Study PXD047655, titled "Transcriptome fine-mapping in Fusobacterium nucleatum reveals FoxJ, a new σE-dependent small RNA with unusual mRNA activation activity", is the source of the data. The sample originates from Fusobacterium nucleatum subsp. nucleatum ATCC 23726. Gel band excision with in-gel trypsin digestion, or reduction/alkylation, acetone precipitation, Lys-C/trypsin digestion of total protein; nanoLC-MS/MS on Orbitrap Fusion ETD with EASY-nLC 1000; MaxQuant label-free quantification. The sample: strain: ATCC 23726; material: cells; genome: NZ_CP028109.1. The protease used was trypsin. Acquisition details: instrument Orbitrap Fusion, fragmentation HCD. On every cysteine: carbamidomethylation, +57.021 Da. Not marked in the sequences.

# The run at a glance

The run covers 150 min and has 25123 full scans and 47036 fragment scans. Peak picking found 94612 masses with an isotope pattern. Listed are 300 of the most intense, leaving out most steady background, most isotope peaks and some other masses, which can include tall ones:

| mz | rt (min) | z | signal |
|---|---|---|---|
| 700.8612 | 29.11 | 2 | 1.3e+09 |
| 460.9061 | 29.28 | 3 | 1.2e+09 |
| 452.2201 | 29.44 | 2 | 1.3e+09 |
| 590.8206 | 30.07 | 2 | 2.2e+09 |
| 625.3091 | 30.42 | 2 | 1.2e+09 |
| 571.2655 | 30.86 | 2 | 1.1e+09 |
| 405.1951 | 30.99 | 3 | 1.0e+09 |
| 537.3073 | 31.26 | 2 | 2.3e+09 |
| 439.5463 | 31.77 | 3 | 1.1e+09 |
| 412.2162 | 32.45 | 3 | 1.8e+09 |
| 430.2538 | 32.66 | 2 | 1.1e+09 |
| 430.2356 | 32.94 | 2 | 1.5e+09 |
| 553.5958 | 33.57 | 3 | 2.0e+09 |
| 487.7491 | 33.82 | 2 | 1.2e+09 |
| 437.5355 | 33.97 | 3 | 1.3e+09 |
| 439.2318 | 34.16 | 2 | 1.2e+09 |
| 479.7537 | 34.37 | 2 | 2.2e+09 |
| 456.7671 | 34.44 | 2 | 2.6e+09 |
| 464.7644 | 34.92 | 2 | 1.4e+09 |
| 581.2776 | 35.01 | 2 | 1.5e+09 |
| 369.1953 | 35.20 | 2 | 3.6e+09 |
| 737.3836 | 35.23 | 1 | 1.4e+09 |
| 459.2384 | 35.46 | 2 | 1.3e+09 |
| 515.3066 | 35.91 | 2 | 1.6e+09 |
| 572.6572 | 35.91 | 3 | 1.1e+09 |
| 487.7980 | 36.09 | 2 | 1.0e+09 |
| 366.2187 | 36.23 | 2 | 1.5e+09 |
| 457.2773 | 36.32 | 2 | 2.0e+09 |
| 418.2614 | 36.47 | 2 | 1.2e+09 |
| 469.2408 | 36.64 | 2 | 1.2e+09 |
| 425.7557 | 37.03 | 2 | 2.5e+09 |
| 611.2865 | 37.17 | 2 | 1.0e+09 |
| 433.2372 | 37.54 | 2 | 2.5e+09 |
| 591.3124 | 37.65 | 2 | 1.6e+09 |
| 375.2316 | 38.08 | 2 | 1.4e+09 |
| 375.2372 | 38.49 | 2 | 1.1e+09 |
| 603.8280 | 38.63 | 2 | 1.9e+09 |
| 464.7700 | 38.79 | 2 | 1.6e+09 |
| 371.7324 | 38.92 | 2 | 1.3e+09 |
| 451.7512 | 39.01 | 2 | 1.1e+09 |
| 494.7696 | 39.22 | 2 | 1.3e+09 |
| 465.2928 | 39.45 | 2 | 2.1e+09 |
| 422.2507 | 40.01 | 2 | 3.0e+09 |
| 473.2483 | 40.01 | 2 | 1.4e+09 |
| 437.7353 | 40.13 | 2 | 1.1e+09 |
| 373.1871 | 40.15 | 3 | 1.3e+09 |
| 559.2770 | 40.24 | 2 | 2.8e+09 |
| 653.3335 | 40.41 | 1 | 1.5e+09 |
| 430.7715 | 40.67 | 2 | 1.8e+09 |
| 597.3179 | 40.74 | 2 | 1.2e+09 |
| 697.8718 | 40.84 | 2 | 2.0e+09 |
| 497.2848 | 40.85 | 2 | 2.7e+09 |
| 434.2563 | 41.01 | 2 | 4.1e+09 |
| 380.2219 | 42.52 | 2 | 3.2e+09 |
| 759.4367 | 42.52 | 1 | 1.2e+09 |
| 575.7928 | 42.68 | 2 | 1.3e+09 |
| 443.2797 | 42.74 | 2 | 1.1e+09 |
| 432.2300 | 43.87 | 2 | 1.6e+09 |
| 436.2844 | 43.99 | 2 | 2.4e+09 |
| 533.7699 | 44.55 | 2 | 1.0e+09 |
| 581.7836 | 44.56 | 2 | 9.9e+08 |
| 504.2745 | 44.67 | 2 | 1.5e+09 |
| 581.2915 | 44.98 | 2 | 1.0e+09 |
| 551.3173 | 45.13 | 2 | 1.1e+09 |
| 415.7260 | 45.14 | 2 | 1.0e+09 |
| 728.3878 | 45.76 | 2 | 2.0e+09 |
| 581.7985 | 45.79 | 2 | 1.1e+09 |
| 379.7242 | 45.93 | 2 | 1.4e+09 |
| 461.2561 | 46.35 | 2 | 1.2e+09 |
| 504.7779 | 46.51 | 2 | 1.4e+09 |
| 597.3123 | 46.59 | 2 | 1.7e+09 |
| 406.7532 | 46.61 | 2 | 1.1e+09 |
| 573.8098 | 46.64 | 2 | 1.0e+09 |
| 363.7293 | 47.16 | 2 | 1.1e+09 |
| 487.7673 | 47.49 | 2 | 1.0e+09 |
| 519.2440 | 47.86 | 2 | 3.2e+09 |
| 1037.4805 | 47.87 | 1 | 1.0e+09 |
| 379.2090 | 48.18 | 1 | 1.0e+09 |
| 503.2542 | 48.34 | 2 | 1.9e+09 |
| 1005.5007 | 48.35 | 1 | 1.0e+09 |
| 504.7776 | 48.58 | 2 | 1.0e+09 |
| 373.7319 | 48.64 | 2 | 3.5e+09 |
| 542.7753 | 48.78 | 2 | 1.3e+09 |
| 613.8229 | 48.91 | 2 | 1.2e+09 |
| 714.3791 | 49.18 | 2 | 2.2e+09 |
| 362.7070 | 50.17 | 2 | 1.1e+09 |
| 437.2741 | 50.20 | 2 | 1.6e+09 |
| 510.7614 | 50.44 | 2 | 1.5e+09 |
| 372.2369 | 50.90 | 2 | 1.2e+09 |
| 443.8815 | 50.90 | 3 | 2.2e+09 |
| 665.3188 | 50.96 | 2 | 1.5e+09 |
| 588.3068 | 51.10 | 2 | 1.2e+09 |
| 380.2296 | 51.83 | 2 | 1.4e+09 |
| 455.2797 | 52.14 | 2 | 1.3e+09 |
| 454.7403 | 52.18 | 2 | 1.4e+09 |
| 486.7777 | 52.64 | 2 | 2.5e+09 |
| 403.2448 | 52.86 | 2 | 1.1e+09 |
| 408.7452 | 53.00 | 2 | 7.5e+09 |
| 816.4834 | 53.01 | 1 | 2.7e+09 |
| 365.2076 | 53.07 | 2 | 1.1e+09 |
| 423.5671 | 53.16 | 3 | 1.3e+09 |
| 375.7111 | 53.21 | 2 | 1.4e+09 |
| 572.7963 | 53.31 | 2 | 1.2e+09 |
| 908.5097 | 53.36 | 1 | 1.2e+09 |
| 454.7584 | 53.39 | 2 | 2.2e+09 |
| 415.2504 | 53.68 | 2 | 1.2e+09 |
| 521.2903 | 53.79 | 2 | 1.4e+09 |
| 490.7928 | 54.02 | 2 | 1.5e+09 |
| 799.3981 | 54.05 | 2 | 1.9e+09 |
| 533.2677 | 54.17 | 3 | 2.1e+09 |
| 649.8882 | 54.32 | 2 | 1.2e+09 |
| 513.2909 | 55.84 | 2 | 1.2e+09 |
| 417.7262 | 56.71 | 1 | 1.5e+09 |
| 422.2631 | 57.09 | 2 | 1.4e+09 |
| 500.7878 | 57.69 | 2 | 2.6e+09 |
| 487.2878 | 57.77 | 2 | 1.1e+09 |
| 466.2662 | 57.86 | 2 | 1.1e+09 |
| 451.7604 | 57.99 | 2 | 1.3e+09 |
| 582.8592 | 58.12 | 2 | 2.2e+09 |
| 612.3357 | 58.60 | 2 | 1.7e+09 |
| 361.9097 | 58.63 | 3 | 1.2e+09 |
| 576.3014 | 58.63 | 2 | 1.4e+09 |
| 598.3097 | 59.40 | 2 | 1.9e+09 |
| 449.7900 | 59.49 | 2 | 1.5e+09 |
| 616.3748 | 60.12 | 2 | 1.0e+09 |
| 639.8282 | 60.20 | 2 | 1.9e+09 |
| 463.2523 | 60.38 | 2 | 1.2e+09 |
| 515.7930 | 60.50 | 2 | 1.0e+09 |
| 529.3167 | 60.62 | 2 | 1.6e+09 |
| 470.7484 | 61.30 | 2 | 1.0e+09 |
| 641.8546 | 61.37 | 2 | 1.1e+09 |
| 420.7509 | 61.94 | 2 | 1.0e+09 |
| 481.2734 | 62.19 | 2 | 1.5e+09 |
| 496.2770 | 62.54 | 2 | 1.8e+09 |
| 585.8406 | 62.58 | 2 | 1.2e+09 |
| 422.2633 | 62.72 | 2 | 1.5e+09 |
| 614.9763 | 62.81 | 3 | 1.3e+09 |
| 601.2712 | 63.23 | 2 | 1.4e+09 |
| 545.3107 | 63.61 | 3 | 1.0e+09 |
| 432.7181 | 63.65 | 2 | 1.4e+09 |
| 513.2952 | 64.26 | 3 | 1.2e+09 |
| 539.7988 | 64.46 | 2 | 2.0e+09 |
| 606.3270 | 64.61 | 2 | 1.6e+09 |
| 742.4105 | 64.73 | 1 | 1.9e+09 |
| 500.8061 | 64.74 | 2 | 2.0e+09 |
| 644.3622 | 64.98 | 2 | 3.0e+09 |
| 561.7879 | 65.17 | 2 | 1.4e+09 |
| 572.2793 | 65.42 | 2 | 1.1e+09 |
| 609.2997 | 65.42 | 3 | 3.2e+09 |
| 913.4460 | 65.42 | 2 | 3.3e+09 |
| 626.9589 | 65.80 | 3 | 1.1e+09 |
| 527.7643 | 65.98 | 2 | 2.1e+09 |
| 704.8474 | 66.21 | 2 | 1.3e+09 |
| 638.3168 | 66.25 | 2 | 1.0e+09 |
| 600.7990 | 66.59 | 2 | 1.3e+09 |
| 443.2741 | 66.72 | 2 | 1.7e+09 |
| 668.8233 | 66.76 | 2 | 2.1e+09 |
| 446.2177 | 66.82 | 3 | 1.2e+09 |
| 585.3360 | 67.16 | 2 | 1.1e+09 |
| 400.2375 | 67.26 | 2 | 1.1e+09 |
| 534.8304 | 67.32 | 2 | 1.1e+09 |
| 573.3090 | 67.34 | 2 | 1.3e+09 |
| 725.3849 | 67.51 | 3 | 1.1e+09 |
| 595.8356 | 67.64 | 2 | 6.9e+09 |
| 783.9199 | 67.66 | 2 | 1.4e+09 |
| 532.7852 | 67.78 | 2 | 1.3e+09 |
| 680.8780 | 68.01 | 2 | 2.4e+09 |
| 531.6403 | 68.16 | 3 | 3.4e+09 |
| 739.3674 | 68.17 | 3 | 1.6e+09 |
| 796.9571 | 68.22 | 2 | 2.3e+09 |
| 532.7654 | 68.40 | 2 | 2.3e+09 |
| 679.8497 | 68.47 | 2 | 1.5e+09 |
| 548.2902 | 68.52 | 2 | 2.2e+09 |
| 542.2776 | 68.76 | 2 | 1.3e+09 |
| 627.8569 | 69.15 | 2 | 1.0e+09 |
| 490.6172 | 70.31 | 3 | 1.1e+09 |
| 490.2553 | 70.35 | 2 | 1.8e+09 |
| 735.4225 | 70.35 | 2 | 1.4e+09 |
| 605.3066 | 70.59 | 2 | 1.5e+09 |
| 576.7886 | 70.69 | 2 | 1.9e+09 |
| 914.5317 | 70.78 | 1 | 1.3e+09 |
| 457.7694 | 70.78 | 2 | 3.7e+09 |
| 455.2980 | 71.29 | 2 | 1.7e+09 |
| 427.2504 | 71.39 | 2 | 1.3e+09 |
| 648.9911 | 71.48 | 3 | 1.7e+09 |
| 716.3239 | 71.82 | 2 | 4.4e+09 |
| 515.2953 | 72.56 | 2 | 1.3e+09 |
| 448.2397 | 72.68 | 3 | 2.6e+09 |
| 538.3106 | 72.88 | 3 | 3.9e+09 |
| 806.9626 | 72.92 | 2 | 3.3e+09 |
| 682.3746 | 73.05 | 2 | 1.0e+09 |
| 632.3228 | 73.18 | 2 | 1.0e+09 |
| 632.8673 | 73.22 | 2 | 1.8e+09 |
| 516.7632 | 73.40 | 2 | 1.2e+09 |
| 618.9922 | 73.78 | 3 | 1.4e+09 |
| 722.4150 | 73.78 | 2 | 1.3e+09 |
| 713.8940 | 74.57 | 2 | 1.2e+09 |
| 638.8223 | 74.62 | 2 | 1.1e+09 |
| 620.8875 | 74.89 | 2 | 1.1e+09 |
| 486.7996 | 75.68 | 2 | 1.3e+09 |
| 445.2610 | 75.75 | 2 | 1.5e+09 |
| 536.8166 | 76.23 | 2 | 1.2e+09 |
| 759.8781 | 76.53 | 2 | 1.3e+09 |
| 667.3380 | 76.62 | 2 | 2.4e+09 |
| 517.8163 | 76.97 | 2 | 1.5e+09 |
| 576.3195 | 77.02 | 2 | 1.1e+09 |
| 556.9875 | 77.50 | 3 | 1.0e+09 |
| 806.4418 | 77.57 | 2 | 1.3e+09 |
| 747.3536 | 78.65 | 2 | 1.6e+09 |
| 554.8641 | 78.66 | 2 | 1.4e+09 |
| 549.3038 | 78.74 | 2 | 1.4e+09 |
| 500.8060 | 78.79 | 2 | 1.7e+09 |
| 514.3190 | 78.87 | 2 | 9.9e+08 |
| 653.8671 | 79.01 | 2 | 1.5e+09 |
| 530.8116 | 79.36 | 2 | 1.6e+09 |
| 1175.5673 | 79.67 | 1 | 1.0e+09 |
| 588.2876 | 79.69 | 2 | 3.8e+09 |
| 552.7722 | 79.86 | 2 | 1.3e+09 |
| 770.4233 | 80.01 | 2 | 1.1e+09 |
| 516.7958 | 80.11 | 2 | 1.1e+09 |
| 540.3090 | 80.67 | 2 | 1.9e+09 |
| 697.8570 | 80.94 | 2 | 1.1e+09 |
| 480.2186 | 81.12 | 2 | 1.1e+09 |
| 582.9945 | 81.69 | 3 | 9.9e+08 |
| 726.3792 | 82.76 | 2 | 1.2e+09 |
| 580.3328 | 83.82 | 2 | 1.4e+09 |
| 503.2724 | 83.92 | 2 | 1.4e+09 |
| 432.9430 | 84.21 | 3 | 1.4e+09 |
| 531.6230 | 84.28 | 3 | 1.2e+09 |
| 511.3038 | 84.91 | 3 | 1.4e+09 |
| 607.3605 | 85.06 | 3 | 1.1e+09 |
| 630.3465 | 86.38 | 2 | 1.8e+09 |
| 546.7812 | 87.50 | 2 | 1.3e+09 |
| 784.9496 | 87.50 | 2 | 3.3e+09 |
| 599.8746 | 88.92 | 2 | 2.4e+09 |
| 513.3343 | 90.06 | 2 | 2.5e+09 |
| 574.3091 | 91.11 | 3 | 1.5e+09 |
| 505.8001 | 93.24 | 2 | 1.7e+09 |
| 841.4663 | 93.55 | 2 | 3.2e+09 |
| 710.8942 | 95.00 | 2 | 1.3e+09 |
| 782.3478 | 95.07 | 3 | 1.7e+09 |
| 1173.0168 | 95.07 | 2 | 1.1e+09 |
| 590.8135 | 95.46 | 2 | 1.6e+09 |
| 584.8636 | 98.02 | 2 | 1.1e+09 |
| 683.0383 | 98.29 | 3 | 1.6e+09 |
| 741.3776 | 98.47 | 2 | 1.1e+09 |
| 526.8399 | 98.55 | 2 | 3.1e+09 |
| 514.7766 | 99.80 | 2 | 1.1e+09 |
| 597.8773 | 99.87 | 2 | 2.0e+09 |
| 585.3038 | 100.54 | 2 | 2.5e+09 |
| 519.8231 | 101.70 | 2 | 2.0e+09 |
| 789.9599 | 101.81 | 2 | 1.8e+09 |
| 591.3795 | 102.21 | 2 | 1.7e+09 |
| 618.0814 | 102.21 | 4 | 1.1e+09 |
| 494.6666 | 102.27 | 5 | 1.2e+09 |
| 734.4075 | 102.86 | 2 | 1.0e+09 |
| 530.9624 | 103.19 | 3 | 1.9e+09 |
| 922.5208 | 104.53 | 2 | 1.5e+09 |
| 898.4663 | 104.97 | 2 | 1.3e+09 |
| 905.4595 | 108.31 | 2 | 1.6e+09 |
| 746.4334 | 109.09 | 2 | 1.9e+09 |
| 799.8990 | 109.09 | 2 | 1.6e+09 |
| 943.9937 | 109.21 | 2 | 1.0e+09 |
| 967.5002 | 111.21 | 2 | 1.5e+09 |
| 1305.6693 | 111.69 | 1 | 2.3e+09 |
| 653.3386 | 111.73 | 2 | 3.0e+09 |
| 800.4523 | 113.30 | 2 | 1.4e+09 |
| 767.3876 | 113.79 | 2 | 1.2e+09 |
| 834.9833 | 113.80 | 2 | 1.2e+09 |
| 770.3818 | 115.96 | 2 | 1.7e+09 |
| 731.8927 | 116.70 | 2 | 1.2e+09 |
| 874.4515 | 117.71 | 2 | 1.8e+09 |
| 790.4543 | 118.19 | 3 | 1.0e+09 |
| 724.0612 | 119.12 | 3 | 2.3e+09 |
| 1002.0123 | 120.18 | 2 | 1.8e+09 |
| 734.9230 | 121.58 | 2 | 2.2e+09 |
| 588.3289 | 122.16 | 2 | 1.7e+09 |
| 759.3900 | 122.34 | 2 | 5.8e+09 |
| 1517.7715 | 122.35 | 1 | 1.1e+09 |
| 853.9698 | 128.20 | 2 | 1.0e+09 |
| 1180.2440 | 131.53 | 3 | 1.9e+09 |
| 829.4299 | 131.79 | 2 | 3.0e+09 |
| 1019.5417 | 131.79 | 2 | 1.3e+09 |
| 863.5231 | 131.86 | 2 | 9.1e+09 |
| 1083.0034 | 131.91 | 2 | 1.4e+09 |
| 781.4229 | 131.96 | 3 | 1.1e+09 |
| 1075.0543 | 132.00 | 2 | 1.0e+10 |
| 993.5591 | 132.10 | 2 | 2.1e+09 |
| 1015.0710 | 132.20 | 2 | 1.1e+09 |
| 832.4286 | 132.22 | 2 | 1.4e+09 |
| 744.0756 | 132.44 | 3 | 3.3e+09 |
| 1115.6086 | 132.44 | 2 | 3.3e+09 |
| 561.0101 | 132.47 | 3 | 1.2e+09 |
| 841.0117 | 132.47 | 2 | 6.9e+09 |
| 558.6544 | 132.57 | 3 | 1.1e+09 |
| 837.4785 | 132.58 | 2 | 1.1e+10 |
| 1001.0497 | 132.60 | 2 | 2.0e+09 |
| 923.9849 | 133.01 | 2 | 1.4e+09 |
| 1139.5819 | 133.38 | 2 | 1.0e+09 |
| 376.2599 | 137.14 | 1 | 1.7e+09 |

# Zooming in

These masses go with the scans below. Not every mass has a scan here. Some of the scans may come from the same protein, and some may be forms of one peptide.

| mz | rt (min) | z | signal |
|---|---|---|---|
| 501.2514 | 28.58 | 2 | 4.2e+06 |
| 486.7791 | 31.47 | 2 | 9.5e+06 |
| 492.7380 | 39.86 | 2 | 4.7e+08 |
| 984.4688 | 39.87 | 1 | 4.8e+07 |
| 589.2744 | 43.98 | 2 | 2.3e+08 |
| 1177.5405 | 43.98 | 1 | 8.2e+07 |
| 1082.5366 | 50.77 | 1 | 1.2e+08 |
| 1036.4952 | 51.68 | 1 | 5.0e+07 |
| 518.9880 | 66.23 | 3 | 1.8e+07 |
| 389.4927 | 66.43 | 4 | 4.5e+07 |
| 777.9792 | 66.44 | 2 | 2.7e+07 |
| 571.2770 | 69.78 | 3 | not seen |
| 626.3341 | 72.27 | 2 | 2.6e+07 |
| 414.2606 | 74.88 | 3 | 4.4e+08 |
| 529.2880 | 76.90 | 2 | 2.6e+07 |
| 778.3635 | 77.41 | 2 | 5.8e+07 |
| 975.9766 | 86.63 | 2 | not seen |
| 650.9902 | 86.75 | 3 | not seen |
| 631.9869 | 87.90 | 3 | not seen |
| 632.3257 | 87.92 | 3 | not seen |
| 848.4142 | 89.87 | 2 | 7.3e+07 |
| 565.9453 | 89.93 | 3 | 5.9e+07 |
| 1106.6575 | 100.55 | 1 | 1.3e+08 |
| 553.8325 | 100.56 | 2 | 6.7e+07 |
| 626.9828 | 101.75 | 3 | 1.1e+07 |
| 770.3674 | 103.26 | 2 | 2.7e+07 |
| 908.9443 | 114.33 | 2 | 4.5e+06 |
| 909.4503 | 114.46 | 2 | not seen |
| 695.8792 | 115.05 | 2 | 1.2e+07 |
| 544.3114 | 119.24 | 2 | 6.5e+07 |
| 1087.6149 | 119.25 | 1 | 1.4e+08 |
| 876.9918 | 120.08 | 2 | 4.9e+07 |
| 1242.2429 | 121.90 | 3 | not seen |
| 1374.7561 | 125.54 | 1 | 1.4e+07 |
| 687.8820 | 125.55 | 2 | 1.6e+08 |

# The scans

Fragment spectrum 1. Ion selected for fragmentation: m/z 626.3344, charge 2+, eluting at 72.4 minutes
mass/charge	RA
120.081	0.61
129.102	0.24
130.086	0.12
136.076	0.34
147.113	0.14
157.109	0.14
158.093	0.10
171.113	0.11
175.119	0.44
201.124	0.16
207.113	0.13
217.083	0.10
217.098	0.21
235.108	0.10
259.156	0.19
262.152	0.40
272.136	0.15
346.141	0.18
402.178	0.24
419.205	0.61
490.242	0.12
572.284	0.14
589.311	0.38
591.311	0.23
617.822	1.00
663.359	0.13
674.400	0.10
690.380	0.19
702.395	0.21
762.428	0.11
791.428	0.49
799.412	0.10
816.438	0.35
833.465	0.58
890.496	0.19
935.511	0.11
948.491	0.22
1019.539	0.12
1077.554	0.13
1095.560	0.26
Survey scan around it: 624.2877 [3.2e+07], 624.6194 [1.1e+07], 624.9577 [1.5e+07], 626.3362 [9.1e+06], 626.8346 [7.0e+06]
Match: RFDAVINFNR (confidence 99%)
Peak identities:
120.081 Imm-F
157.109 y1-H2O
158.093 y1-NH3
171.113 int. AV
175.119 y1
272.136 y2-NH3
402.178 b3-NH3
419.205 b3
490.242 b4
572.284 b5-NH3
589.311 b5
617.822 precursor-NH3++
663.359 y5
674.400 a6
702.395 b6
762.428 y6
799.412 b7-NH3
816.438 b7
833.465 y7
948.491 y8
1077.554 b9
1095.560 y9

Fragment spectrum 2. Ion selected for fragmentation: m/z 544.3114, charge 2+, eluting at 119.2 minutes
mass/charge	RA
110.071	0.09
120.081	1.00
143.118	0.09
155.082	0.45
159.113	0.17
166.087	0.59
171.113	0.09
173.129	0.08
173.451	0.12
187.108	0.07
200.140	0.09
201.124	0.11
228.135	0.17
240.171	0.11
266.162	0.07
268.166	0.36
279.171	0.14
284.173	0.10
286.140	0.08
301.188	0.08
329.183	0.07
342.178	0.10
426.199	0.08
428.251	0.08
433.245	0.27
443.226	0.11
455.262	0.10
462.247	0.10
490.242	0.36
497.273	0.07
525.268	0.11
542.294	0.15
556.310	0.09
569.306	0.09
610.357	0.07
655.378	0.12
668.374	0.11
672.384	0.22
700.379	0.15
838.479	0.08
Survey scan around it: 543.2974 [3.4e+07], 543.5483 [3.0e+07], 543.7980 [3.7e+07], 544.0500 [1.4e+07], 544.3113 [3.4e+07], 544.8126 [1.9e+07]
Match: VTGGINIPGLF (confidence 99%)
Peak identities:
120.081 Imm-F
143.118 int. GI-CO
155.082 int. PG
166.087 y1
171.113 int. GI
173.129 a2
200.140 int. IN-CO
201.124 b2
228.135 int. IN
268.166 int. IPG
279.171 y2
329.183 int. TGGI
342.178 int. GGIN
428.251 b5
433.245 y4
525.268 b6-NH3
542.294 b6
655.378 b7
Probably co-isolated: DRFAPIFSVADLGIVGDLHK (4+), giving y2 284.173, b4 490.242, y5 569.306, y6 668.374, b6 700.379, y8 838.479

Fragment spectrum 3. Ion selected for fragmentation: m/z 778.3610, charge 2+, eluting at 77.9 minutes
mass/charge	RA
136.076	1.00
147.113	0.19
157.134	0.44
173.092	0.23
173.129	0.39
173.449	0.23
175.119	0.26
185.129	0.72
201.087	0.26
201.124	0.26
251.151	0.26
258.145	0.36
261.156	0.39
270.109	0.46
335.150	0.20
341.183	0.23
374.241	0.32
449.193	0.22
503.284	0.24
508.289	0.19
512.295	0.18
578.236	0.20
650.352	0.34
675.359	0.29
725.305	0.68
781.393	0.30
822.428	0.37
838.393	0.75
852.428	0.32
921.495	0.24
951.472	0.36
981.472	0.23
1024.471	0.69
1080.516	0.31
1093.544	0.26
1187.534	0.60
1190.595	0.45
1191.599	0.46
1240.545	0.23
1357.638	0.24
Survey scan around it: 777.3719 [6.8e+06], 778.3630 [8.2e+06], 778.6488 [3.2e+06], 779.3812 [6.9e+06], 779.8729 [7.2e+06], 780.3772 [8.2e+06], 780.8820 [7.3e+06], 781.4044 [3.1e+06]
Match: IAAGDM[Oxidation]EAMFELNK (confidence 99%)
Peak identities:
147.113 y1
157.134 a2
185.129 b2
261.156 y2
374.241 y3
503.284 y4
650.352 y5
781.393 y6
852.428 y7
981.472 y8

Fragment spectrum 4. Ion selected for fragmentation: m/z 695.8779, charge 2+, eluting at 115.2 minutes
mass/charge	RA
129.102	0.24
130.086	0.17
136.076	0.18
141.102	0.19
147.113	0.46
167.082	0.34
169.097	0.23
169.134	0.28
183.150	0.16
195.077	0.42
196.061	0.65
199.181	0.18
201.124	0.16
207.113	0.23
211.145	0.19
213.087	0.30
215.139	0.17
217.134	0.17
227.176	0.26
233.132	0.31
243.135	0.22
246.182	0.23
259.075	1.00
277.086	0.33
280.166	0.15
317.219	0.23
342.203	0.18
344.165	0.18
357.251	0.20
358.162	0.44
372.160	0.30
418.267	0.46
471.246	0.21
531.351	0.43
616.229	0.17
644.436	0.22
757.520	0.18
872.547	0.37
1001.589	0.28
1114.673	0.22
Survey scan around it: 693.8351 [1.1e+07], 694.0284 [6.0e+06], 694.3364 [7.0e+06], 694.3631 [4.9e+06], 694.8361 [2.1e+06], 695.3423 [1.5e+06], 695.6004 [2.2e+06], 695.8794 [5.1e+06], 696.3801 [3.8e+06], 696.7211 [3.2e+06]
Match: EM[Oxidation]LEDLILTAVK (confidence 99%)
Peak identities:
129.102 y1-H2O
130.086 y1-NH3
147.113 y1
199.181 int. LI-CO
213.087 b2-CH4SO
215.139 int. LT
227.176 int. LI
243.135 int. LE
246.182 y2
259.075 b2-H2O
277.086 b2
317.219 y3
342.203 int. DLI
358.162 int. LED
372.160 b3-H2O
418.267 y4
471.246 int. LEDL
531.351 y5
616.229 b5-H2O
644.436 y6
757.520 y7
872.547 y8
1001.589 y9
1114.673 y10

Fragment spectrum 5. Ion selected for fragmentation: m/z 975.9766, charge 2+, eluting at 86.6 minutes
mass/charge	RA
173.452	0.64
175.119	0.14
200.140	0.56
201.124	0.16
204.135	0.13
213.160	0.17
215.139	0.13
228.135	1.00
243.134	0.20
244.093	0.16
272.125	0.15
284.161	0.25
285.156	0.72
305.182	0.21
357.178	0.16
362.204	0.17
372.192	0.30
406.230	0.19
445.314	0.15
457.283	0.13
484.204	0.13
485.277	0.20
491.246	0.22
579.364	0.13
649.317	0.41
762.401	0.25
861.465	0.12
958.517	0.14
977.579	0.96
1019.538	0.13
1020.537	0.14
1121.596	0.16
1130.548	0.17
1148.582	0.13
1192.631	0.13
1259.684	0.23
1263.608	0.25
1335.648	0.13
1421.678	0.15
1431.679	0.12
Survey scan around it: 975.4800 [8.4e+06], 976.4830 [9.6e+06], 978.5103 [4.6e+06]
Match: TSLAFSDVGSEYDYLKR (confidence 90%)
Peak identities:
175.119 y1
284.161 b3-H2O
579.364 y4
1130.548 y9
1431.679 y12
Probably co-isolated: NIGMLSANEASVINETTGK (2+), giving y2 204.135, b2 228.135, b3 285.156, y3 305.182, y4 406.230, y6 649.317, y7 762.401, y8 861.465, y10 1019.538, y11 1148.582

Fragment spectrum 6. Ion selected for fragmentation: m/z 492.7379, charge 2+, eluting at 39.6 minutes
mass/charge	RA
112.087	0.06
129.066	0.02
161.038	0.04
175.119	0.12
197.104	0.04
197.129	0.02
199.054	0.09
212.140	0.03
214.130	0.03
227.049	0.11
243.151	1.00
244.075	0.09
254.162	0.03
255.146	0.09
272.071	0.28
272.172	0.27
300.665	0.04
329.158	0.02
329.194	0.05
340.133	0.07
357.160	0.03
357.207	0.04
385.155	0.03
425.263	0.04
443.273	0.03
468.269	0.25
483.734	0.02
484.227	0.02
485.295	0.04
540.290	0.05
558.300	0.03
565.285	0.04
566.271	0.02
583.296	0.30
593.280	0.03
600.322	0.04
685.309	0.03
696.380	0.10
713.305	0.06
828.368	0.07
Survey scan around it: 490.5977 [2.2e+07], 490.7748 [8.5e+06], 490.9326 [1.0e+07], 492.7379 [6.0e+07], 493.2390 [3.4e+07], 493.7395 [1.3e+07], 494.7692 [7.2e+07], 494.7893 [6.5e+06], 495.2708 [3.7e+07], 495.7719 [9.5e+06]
Match: CQ[Ammonia-loss]LDGRPR (confidence 90%)
Peak identities:
112.087 Imm-R-NH3
175.119 y1
214.130 int. GR
243.151 y4++
244.075 a2
254.162 y2-H2O
255.146 y2-NH3
272.071 b2
272.172 y2
300.665 y5++
329.158 int. DGR
357.160 b6++
357.207 y6++
385.155 b3
468.269 y4-NH3
483.734 precursor-H2O++
484.227 precursor-NH3++
485.295 y4
583.296 y5-NH3
600.322 y5
685.309 a6
696.380 y6-NH3
713.305 b6

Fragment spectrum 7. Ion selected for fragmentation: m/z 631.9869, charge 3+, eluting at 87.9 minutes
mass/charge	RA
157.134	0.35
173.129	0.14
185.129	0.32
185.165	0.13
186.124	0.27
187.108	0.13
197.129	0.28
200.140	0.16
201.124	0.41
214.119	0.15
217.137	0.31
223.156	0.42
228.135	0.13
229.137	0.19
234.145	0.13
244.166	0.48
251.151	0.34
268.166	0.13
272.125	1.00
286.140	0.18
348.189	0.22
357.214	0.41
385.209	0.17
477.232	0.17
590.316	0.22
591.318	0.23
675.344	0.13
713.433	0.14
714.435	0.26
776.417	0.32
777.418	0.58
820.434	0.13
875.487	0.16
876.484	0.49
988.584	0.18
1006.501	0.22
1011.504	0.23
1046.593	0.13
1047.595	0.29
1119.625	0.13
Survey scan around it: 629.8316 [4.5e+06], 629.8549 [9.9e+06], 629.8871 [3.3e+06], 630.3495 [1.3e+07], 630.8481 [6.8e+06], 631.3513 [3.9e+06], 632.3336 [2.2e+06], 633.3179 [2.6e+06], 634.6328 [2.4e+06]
Relative to scan 3, the neutral mass is about 338.23 Da heavier. Recurring here: that scan's b2. Moved by the same mass: scan 3's y5 to 988.584 (y8 here), y6 to 1119.625 (y9 here).
Match: IAAGDM[Oxidation]EAMFELNKLPK (confidence 80%); or IAAGDMEAM[Oxidation]FELNKLPK (confidence 5%)
Localization is not certain.
Peak identities for the leading candidate:
157.134 a2
185.129 b2
244.166 y2
988.584 y8
1119.625 y9

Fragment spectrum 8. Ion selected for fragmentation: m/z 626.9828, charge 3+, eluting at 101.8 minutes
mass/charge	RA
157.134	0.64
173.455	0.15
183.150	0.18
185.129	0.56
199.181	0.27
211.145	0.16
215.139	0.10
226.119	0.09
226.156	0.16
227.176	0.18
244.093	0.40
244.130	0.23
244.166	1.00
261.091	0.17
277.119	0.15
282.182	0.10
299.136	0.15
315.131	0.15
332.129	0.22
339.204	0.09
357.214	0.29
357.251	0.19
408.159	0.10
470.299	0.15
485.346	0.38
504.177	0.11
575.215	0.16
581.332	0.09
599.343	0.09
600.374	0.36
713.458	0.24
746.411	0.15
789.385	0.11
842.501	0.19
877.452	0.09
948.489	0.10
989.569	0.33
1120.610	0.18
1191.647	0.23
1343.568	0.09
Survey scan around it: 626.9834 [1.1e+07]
Match: IAAGDMEAMFELN[Deamidated]KLPK (confidence 98%)
Peak identities:
157.134 a2
183.150 int. LP-CO
185.129 b2
211.145 int. LP
226.156 y2-H2O
244.093 int. AGD
244.130 int. N[Deamidated]K
244.166 y2
261.091 int. ME
277.119 int. FE
315.131 int. AAGD
332.129 int. MEA
357.214 int. LN[Deamidated]K
357.251 y3
408.159 int. MFE
470.299 int. LN[Deamidated]KL
485.346 y4
600.374 y5
713.458 y6
842.501 y7
989.569 y8
1120.610 y9
1191.647 y10

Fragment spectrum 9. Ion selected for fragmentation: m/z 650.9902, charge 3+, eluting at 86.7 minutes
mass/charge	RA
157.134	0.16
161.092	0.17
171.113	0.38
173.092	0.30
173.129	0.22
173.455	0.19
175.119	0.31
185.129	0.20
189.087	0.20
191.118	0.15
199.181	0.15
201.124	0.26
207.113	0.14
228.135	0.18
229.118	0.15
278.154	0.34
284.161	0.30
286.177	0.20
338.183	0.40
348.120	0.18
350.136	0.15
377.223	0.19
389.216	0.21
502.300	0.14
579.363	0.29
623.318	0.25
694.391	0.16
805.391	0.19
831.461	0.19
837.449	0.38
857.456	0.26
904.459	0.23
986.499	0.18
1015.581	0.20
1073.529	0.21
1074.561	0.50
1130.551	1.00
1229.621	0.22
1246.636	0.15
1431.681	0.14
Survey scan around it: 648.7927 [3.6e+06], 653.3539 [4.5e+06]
The same neutral mass as scan 5, in a different charge state and at about the same time. Shared peaks include scan 5's y1, y4, y9 and y12.
Match: TSLAFSDVGSEYDYLKR (confidence 99%)
Peak identities:
161.092 a2
175.119 y1
189.087 b2
284.161 b3-H2O
350.136 int. FSD
579.363 y4
694.391 y5
857.456 y6
986.499 y7
1073.529 y8
1130.551 y9
1229.621 y10
1431.681 y12

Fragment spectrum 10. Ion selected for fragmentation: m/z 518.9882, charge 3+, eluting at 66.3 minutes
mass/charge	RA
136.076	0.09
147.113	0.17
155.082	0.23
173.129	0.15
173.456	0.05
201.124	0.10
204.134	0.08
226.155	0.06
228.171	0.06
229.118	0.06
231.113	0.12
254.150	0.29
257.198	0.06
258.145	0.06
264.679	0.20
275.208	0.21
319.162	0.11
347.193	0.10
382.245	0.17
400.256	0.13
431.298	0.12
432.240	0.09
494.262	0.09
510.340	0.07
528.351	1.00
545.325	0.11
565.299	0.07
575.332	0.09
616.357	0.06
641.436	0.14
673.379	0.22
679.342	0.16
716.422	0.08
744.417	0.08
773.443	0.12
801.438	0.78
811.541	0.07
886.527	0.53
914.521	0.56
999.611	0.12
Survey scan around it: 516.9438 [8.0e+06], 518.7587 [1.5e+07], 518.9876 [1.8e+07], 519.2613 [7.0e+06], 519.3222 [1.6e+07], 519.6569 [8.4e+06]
Match: FRQLAGAGLIPGVKK (confidence 99%)
Peak identities:
147.113 y1
155.082 int. PG
228.171 int. VK
254.150 int. PGV
257.198 y2-H2O
264.679 y5++
275.208 y2
382.245 int. PGVK
431.298 y4
432.240 b3
528.351 y5
545.325 b4
616.357 b5
641.436 y6
673.379 b6
716.422 a7
744.417 b7
773.443 a8
801.438 b8
811.541 y8
886.527 a9
914.521 b9

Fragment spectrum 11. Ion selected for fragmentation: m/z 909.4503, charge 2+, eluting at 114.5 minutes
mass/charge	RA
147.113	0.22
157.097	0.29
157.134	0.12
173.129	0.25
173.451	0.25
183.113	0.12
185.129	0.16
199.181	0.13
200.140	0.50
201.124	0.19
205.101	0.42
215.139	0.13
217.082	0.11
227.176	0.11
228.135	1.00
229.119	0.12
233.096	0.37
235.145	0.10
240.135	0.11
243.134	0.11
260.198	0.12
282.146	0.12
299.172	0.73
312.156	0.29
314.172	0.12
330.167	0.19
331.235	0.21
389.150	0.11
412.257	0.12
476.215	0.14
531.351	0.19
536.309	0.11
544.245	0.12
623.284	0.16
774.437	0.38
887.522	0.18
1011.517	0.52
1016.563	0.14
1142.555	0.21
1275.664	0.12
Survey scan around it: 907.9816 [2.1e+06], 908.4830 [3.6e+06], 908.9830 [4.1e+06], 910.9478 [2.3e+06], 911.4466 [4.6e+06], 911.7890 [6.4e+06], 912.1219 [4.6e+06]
Match: TMLDTIMPTYNFLEK isolated at M+1 (confidence 90%)
Peak identities:
147.113 y1
205.101 a2
233.096 b2
312.156 int. LDT-H2O
330.167 int. LDT
476.215 int. PTYN
536.309 y4
544.245 b5-H2O
623.284 int. PTYNF
1011.517 y8
1142.555 y9

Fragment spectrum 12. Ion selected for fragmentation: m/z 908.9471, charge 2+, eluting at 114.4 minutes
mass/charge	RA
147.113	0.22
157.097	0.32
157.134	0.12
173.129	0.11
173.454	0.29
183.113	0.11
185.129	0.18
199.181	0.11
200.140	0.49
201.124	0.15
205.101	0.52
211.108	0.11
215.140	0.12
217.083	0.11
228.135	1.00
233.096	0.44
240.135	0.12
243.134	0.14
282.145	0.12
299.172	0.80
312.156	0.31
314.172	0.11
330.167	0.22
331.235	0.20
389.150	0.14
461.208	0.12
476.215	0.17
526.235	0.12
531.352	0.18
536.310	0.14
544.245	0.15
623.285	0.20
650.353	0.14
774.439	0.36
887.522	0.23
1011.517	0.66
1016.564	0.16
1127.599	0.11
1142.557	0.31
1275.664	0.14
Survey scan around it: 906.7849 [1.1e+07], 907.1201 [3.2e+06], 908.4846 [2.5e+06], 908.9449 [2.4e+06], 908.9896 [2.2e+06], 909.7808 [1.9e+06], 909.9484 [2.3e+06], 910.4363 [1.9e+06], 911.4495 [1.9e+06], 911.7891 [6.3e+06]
Match: TMLDTIMPTYNFLEK (confidence 99%)
Peak identities:
147.113 y1
205.101 a2
233.096 b2
312.156 int. LDT-H2O
330.167 int. LDT
461.208 b4
476.215 int. PTYN
526.235 int. TYNF
536.310 y4
544.245 b5-H2O
623.285 int. PTYNF
650.353 y5
1011.517 y8
1142.557 y9
Probably co-isolated: NLALEMQEIGADSIAIK (2+), giving b2 228.135, b3 299.172, y3 331.235, y5 531.352, y8 774.439, y9 887.522, y10 1016.564, y12 1275.664

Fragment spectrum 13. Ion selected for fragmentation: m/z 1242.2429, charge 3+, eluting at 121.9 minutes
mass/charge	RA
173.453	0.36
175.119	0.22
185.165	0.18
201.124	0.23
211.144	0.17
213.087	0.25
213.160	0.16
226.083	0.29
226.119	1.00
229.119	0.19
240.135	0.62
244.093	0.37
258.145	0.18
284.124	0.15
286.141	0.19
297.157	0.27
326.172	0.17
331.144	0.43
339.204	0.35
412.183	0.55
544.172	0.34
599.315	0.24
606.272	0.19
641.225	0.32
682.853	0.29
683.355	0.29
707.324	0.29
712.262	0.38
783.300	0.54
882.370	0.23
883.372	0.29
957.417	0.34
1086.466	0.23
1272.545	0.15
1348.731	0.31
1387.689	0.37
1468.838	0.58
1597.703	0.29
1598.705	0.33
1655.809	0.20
Match: none found

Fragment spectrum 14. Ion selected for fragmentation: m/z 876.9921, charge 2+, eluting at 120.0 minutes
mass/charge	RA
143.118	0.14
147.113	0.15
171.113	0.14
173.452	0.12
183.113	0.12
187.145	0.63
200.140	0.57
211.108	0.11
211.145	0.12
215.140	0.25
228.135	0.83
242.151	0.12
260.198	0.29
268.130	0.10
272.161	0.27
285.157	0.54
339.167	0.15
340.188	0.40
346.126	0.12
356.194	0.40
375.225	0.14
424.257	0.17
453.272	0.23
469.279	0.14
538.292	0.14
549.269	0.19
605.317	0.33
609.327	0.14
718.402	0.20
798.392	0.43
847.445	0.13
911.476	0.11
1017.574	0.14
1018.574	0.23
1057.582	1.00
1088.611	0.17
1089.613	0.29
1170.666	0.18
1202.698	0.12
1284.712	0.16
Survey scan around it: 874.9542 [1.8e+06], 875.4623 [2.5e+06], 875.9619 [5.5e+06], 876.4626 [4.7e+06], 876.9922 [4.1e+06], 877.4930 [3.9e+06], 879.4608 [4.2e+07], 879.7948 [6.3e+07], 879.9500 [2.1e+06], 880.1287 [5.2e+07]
Match: NLGALNLPLEITEDIK (confidence 99%)
Peak identities:
143.118 int. LG-CO
147.113 y1
171.113 int. LG
187.145 int. IT-CO
200.140 a2
211.108 b2-NH3
211.145 int. LP
215.140 int. IT
228.135 b2
242.151 int. LGA
260.198 y2
268.130 b3-NH3
285.157 b3
339.167 b4-NH3
340.188 int. PLE
346.126 int. TED
356.194 b4
375.225 y3
453.272 int. LPLE
469.279 b5
605.317 y5
718.402 y6
847.445 y7
1017.574 b10-H2O
1057.582 y9
1170.666 y10
1284.712 y11

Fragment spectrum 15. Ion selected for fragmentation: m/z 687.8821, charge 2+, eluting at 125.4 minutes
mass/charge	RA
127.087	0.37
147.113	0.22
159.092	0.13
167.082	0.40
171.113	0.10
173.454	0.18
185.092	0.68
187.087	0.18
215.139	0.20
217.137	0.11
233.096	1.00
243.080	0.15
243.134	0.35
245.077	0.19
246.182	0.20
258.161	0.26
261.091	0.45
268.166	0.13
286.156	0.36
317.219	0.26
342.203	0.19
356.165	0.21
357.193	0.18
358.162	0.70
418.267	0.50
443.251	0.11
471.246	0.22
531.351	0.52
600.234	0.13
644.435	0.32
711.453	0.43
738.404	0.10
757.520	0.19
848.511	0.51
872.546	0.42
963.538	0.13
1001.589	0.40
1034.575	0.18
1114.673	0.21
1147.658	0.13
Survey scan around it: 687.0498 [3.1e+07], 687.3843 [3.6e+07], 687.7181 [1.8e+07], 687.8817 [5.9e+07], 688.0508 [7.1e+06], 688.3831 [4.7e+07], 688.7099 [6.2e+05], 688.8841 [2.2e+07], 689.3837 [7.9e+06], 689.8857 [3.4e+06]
Compared with scan 4, the neutral mass is about 15.99 Da lighter. Shared peaks include scan 4's y3, y4, y5, y6, y7, y8, y9 and y10. Shifted by that mass: that scan's b2 to 261.091.
Match: EMLEDLILTAVK (confidence 99%)
Peak identities:
147.113 y1
171.113 int. AV
215.139 int. LT
233.096 a2
243.080 b2-H2O
243.134 int. LE
245.077 int. ED
246.182 y2
261.091 b2
317.219 y3
342.203 int. DLI
356.165 b3-H2O
358.162 int. LED
418.267 y4
471.246 int. LEDL
531.351 y5
600.234 b5-H2O
644.435 y6
757.520 y7
872.546 y8
1001.589 y9
1114.673 y10

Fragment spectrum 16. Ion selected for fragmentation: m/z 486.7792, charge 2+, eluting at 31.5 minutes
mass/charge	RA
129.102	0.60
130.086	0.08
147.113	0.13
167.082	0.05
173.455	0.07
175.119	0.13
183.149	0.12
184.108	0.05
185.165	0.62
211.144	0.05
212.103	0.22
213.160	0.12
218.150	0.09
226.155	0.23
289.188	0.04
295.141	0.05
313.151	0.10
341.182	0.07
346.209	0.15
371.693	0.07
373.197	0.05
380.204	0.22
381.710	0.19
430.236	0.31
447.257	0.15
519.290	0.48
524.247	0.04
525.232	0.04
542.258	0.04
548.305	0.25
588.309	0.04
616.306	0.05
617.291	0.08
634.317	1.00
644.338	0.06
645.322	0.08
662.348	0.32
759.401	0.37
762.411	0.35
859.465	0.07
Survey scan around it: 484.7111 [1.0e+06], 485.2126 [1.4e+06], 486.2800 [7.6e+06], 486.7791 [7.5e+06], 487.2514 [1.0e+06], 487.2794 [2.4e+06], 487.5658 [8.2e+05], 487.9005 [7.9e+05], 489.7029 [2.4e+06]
Match: LPKDSSAVR (confidence 99%)
Peak identities:
175.119 y1
183.149 a2
211.144 b2
226.155 int. PK
341.182 b7-H2O++
373.197 y7-NH3++
381.710 y7++
430.236 y8++
519.290 y5
616.306 y6-H2O
617.291 y6-NH3
634.317 y6
762.411 y7
859.465 y8

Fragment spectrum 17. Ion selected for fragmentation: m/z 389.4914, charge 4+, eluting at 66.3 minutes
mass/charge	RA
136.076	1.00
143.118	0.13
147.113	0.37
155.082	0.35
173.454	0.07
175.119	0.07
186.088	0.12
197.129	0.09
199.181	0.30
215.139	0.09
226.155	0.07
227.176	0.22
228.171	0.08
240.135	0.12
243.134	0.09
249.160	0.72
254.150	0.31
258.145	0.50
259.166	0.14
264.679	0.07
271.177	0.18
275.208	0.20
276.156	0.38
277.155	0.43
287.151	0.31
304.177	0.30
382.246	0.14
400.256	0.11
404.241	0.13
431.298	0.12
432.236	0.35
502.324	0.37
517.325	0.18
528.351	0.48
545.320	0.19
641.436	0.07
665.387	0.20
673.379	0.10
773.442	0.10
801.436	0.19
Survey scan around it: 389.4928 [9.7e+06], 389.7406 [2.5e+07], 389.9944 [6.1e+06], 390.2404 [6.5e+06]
The same neutral mass as scan 10, at another charge and at about the same time. Recurring here: scan 10's b6, b8, y1, y2, y4, y5, y5++ and y6.
Match: FRQLAGAGLIPGVKK (confidence 99%)
Peak identities:
147.113 y1
186.088 int. GAG
254.150 int. PGV
264.679 y5++
275.208 y2
287.151 b2-NH3
304.177 b2
382.246 int. PGVK
404.241 a3
431.298 y4
432.236 b3
517.325 a4
528.351 y5
545.320 b4
641.436 y6
673.379 b6
773.442 a8
801.436 b8

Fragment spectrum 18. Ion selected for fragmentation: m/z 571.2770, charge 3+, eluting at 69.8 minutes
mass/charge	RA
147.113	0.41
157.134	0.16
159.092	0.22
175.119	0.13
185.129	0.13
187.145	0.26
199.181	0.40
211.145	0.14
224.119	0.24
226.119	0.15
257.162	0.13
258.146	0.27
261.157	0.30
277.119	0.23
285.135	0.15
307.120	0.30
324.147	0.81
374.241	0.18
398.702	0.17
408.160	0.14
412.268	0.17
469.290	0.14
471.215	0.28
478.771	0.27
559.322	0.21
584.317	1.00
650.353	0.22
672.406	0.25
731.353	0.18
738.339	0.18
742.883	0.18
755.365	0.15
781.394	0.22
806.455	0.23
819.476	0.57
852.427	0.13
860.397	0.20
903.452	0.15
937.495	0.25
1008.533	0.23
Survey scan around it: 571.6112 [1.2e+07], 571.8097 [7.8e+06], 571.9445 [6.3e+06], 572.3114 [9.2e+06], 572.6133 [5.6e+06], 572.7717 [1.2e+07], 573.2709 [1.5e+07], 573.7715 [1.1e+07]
Against scan 3, this peptide measures about 156.10 Da heavier. The peaks in common include scan 3's y1, y2, y3, y5, y6 and y7.
Match: RIAAGDM[Oxidation]EAMFELNK (confidence 99%)
Peak identities:
147.113 y1
261.157 y2
374.241 y3
408.160 int. MFE
412.268 b4
469.290 b5
584.317 b6
650.353 y5
731.353 b7
781.394 y6
852.427 y7
860.397 b8
Probably co-isolated: WHFIGNLQK (2+), giving b2 324.147, b3 471.215, y5 559.322, y6 672.406, b6 755.365, y7 819.476

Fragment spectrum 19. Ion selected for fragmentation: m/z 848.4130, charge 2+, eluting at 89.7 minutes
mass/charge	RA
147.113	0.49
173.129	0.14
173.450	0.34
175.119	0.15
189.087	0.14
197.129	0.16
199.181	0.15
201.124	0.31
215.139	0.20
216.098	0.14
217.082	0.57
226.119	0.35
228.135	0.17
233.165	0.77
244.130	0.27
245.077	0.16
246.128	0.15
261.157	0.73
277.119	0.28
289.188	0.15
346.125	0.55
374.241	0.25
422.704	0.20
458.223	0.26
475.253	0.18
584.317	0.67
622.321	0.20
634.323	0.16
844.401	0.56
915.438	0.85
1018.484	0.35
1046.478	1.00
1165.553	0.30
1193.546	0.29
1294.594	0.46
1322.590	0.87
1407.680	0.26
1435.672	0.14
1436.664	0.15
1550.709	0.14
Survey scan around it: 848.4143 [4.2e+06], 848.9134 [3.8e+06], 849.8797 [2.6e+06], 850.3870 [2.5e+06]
Relative to scan 18, this peptide measures about 16.00 Da lighter. Shared peaks include that scan's b6, y1, y2 and y3. Shifted by that mass: scan 18's b8 to 844.401.
Match: RIAAGDMEAMFELNK (confidence 99%)
Peak identities:
147.113 y1
228.135 int. LN
244.130 y2-NH3
261.157 y2
277.119 int. FE
374.241 y3
422.704 b8++
458.223 b9++
584.317 b6
844.401 b8
915.438 b9
1018.484 a10
1046.478 b10
1165.553 a11
1193.546 b11
1294.594 a12
1322.590 b12
1407.680 a13
1435.672 b13
1436.664 b13 isotope

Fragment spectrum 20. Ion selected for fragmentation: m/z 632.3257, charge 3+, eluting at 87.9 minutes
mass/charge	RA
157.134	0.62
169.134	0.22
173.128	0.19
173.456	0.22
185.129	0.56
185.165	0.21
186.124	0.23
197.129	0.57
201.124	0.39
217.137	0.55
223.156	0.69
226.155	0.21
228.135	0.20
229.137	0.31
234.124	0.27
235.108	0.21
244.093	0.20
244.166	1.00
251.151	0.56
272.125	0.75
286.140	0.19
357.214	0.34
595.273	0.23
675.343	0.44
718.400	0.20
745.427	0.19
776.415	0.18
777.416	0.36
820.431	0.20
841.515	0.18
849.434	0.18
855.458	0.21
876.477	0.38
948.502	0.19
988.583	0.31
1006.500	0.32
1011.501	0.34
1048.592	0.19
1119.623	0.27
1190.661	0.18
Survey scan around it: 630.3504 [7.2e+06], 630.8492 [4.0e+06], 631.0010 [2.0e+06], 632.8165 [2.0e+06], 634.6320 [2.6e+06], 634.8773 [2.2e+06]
Match: IAAGDM[Oxidation]EAMFELNKLPK isolated at M+1 (confidence 90%)
Peak identities:
157.134 a2
185.129 b2
226.155 y2-H2O
244.093 int. AGD
244.166 y2
841.515 y7
988.583 y8
1119.623 y9
1190.661 y10

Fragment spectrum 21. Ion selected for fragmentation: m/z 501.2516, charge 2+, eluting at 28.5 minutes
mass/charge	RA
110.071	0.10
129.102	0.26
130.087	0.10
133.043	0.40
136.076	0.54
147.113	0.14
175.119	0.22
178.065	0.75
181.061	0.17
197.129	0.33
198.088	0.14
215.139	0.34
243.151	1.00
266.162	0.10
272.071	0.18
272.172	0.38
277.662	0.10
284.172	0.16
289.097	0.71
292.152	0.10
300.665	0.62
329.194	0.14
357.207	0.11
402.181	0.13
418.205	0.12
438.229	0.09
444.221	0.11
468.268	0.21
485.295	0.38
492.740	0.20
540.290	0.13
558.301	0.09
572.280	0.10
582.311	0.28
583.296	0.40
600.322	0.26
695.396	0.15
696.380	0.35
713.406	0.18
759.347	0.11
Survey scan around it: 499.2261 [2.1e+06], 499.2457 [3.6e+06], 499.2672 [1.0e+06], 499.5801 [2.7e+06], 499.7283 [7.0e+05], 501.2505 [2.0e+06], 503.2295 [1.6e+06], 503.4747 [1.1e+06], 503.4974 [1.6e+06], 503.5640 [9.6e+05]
Against scan 6, this peptide measures about 17.03 Da heavier. The peaks in common include that scan's y1, y2, y4, y4++, y5, y5++ and y6++. Shifted by that mass: that scan's b2 to 289.097, b3 to 402.181.
Match: CQLDGRPR (confidence 99%)
Peak identities:
133.043 a1
175.119 y1
243.151 y4++
272.071 b2-NH3
272.172 y2
289.097 b2
292.152 y5-NH3++
300.665 y5++
357.207 y6++
402.181 b3
468.268 y4-NH3
485.295 y4
492.740 precursor-NH3++
582.311 y5-H2O
583.296 y5-NH3
600.322 y5
695.396 y6-H2O
696.380 y6-NH3
713.406 y6

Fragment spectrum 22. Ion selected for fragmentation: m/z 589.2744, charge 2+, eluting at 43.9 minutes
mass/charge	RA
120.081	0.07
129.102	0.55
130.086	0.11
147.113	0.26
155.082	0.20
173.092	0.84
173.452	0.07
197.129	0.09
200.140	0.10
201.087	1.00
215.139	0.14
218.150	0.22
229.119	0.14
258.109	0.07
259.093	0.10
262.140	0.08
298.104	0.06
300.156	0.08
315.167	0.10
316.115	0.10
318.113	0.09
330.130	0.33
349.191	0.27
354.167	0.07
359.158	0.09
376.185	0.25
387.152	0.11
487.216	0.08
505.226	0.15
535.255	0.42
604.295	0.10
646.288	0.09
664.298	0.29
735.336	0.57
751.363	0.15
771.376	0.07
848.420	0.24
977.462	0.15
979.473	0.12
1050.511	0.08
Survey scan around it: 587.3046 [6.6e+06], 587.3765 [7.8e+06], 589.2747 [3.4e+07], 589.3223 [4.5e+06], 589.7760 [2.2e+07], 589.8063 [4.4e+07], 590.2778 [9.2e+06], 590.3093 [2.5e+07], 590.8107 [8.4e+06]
Match: AEELAEGEMAK (confidence 99%)
Peak identities:
129.102 y1-H2O
130.086 y1-NH3
147.113 y1
173.092 a2
201.087 b2
218.150 y2
258.109 int. AEG
259.093 int. EE
298.104 int. EGE-H2O
316.115 int. EGE
318.113 int. GEM
330.130 b3
349.191 y3
387.152 int. AEGE
535.255 y5
646.288 y6-H2O
664.298 y6
735.336 y7
848.420 y8
977.462 y9
Probably co-isolated: KADIFVENDK (2+), giving b2 200.140, y2 262.140, b3 315.167, y3 376.185, y4 505.226, y5 604.295, y6 751.363, y8 979.473, y9 1050.511

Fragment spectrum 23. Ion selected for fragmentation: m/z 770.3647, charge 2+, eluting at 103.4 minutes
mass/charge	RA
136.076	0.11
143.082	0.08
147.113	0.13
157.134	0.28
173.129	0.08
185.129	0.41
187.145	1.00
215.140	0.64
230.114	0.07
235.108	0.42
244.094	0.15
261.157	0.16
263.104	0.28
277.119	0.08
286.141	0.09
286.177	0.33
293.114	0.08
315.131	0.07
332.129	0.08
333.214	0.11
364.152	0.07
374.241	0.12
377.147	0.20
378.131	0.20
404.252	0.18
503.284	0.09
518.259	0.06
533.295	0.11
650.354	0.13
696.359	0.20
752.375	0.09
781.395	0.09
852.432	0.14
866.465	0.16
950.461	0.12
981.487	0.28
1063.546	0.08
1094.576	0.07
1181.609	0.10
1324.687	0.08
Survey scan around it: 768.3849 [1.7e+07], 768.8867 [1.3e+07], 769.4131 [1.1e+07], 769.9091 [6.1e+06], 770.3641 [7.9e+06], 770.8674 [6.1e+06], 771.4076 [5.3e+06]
Compared with scan 3, this peptide measures about 15.99 Da lighter. Shared peaks include scan 3's b2, y1, y2, y3, y4, y5, y6 and y7.
Match: IAAGDMEAMFELNK (confidence 99%)
Peak identities:
147.113 y1
157.134 a2
185.129 b2
244.094 int. AGD
261.157 y2
315.131 int. AAGD
332.129 int. MEA
374.241 y3
503.284 y4
650.354 y5
781.395 y6
852.432 y7
Probably co-isolated: TLAASIDGIYEASVK (2+), giving b2 215.140, b3 286.177, y3 333.214, y4 404.252, y5 533.295, y6 696.359, y8 866.465, y9 981.487, y10 1094.576, y11 1181.609

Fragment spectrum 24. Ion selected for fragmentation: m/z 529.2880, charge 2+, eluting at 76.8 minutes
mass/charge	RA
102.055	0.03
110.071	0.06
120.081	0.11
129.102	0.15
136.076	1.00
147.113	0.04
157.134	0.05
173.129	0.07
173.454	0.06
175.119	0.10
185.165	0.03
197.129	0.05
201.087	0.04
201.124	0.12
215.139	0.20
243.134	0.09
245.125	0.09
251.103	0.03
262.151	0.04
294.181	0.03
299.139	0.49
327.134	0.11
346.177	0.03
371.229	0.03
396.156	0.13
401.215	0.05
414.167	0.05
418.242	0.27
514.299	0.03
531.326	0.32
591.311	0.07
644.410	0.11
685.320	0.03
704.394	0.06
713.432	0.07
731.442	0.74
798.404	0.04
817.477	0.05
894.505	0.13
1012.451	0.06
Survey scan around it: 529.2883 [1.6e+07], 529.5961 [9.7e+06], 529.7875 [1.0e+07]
Match: YYSILGVSR (confidence 99%)
Peak identities:
136.076 Imm-Y
173.129 int. SI-CO
175.119 y1
201.124 int. SI
245.125 y2-NH3
251.103 int. YS
262.151 y2
299.139 a2
327.134 b2
371.229 int. SILG
396.156 b3-H2O
401.215 y4-NH3
414.167 b3
418.242 y4
514.299 y5-NH3
531.326 y5
644.410 y6
713.432 y7-H2O
731.442 y7
894.505 y8

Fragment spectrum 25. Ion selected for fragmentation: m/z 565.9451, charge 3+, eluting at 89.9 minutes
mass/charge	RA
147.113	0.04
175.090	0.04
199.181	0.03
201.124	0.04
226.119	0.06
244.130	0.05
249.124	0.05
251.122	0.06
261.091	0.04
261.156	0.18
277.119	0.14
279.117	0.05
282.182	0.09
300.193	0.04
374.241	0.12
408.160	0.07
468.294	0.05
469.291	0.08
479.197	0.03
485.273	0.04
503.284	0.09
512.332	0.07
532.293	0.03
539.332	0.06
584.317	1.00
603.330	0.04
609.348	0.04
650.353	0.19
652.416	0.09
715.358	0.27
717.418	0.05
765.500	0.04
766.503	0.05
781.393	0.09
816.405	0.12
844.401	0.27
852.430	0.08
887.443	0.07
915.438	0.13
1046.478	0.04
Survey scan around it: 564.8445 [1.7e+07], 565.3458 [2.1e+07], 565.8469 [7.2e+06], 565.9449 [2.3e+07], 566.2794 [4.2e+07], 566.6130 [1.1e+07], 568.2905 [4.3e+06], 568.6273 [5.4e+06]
Same neutral mass as scan 19, in a different charge state and at about the same time. The peaks in common include scan 19's b6, b8, b9, b10, y1, y2 and y3.
Match: RIAAGDMEAMFELNK (confidence 99%)
Peak identities:
147.113 y1
244.130 y2-NH3
249.124 int. FE-CO
251.122 int. MF-CO
261.091 int. ME
261.156 y2
277.119 int. FE
279.117 int. MF
374.241 y3
408.160 int. MFE
469.291 b5
479.197 int. EAMF
485.273 y4-H2O
503.284 y4
584.317 b6
650.353 y5
715.358 b7
781.393 y6
816.405 a8
844.401 b8
852.430 y7
887.443 a9
915.438 b9
1046.478 b10

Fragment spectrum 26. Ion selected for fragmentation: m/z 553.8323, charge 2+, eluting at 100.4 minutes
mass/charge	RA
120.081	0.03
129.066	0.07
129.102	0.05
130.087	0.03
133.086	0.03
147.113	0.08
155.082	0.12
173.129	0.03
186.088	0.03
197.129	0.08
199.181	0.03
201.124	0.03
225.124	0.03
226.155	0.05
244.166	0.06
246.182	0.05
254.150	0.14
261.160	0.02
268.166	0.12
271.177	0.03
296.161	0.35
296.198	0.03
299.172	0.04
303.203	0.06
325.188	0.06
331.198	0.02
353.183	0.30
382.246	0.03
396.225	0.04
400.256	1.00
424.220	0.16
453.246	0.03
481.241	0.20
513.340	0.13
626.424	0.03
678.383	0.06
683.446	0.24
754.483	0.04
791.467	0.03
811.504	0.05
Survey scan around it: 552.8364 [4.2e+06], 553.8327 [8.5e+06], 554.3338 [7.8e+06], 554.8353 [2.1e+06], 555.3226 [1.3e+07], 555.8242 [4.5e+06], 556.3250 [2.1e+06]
Match: [Gln->pyro-Glu]-QLAGAGLIPGVK (confidence 99%)
Peak identities:
129.066 int. AG
129.102 y1-H2O
130.087 y1-NH3
147.113 y1
155.082 int. PG
186.088 int. GAG
197.129 a2
225.124 b2
246.182 y2
254.150 int. PGV
268.166 a3
296.161 b3
299.172 int. GAGL
303.203 y3
325.188 a4
353.183 b4
382.246 y4-H2O
396.225 a5
400.256 y4
424.220 b5
453.246 a6
481.241 b6
513.340 y5
626.424 y6
683.446 y7
754.483 y8
811.504 y9

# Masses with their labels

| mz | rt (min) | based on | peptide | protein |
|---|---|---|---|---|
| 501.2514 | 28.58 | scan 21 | CQLDGRPR | rpsN |
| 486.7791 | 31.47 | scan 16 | LPKDSSAVR | rpsN |
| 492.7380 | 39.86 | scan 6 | CQ[Ammonia-loss]LDGRPR | rpsN |
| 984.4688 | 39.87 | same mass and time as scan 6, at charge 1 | CQ[Ammonia-loss]LDGRPR | rpsN |
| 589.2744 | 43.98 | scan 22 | AEELAEGEMAK | Nucleoid-associated protein HMPREF0397_1747 (D5REW2) |
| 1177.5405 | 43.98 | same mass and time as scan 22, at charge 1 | AEELAEGEMAK | Nucleoid-associated protein HMPREF0397_1747 (D5REW2) |
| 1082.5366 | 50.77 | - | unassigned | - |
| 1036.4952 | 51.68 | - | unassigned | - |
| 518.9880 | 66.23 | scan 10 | FRQLAGAGLIPGVKK | rpsN |
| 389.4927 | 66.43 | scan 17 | FRQLAGAGLIPGVKK | rpsN |
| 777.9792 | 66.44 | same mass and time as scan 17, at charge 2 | FRQLAGAGLIPGVKK | rpsN |
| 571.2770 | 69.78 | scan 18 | RIAAGDM[Oxidation]EAMFELNK | rpsN |
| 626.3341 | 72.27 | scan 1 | RFDAVINFNR | spoVK |
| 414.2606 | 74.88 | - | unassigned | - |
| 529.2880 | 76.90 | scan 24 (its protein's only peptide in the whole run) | YYSILGVSR | DnaJ domain protein (D5RDF7) (rests on one peptide) |
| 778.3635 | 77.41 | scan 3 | IAAGDM[Oxidation]EAMFELNK | rpsN |
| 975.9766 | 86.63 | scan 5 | TSLAFSDVGSEYDYLKR | spoVK |
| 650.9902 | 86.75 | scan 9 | TSLAFSDVGSEYDYLKR | spoVK |
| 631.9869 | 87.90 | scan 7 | IAAGDM[Oxidation]EAMFELNKLPK (site uncertain) | rpsN |
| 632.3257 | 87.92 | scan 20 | IAAGDM[Oxidation]EAMFELNKLPK isolated at M+1 | rpsN |
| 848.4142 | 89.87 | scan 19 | RIAAGDMEAMFELNK | rpsN |
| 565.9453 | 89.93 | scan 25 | RIAAGDMEAMFELNK | rpsN |
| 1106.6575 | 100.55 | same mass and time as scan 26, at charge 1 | [Gln->pyro-Glu]-QLAGAGLIPGVK | rpsN |
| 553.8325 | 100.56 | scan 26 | [Gln->pyro-Glu]-QLAGAGLIPGVK | rpsN |
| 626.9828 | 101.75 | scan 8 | IAAGDMEAMFELN[Deamidated]KLPK | rpsN |
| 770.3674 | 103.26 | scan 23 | IAAGDMEAMFELNK | rpsN |
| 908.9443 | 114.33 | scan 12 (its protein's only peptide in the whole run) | TMLDTIMPTYNFLEK | dhaL (rests on one peptide) |
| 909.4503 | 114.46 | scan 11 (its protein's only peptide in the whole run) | TMLDTIMPTYNFLEK isolated at M+1 | dhaL (rests on one peptide) |
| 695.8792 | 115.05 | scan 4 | EM[Oxidation]LEDLILTAVK | Nucleoid-associated protein HMPREF0397_1747 (D5REW2) |
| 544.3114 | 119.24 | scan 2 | VTGGINIPGLF | Nucleoid-associated protein HMPREF0397_1747 (D5REW2) |
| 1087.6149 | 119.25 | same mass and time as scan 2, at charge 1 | VTGGINIPGLF | Nucleoid-associated protein HMPREF0397_1747 (D5REW2) |
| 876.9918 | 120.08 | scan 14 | NLGALNLPLEITEDIK | spoVK |
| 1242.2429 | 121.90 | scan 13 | unassigned | - |
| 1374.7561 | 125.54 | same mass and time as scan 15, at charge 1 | EMLEDLILTAVK | Nucleoid-associated protein HMPREF0397_1747 (D5REW2) |
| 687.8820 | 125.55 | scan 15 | EMLEDLILTAVK | Nucleoid-associated protein HMPREF0397_1747 (D5REW2) |

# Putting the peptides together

- Scans 1, 5, 9 and 14: 3 peptides of ATPase, AAA family (spoVK, D5RFJ7). These scans cover residues 106-121, 260-269 and 322-338 of its 388 residues.
- Scans 2, 4, 15 and 22: 3 peptides of Nucleoid-associated protein HMPREF0397_1747 (HMPREF0397_1747, D5REW2). These scans cover residues 78-89 and 95-116 of its 116 residues.
- Scans 3, 6, 7, 8, 10, 16, 17, 18, 19, 20, 21, 23, 25 and 26: 7 peptides of Small ribosomal subunit protein uS14 (rpsN, D5RFB6). These scans cover residues 30-53, 58-65 and 78-92 of its 95 residues.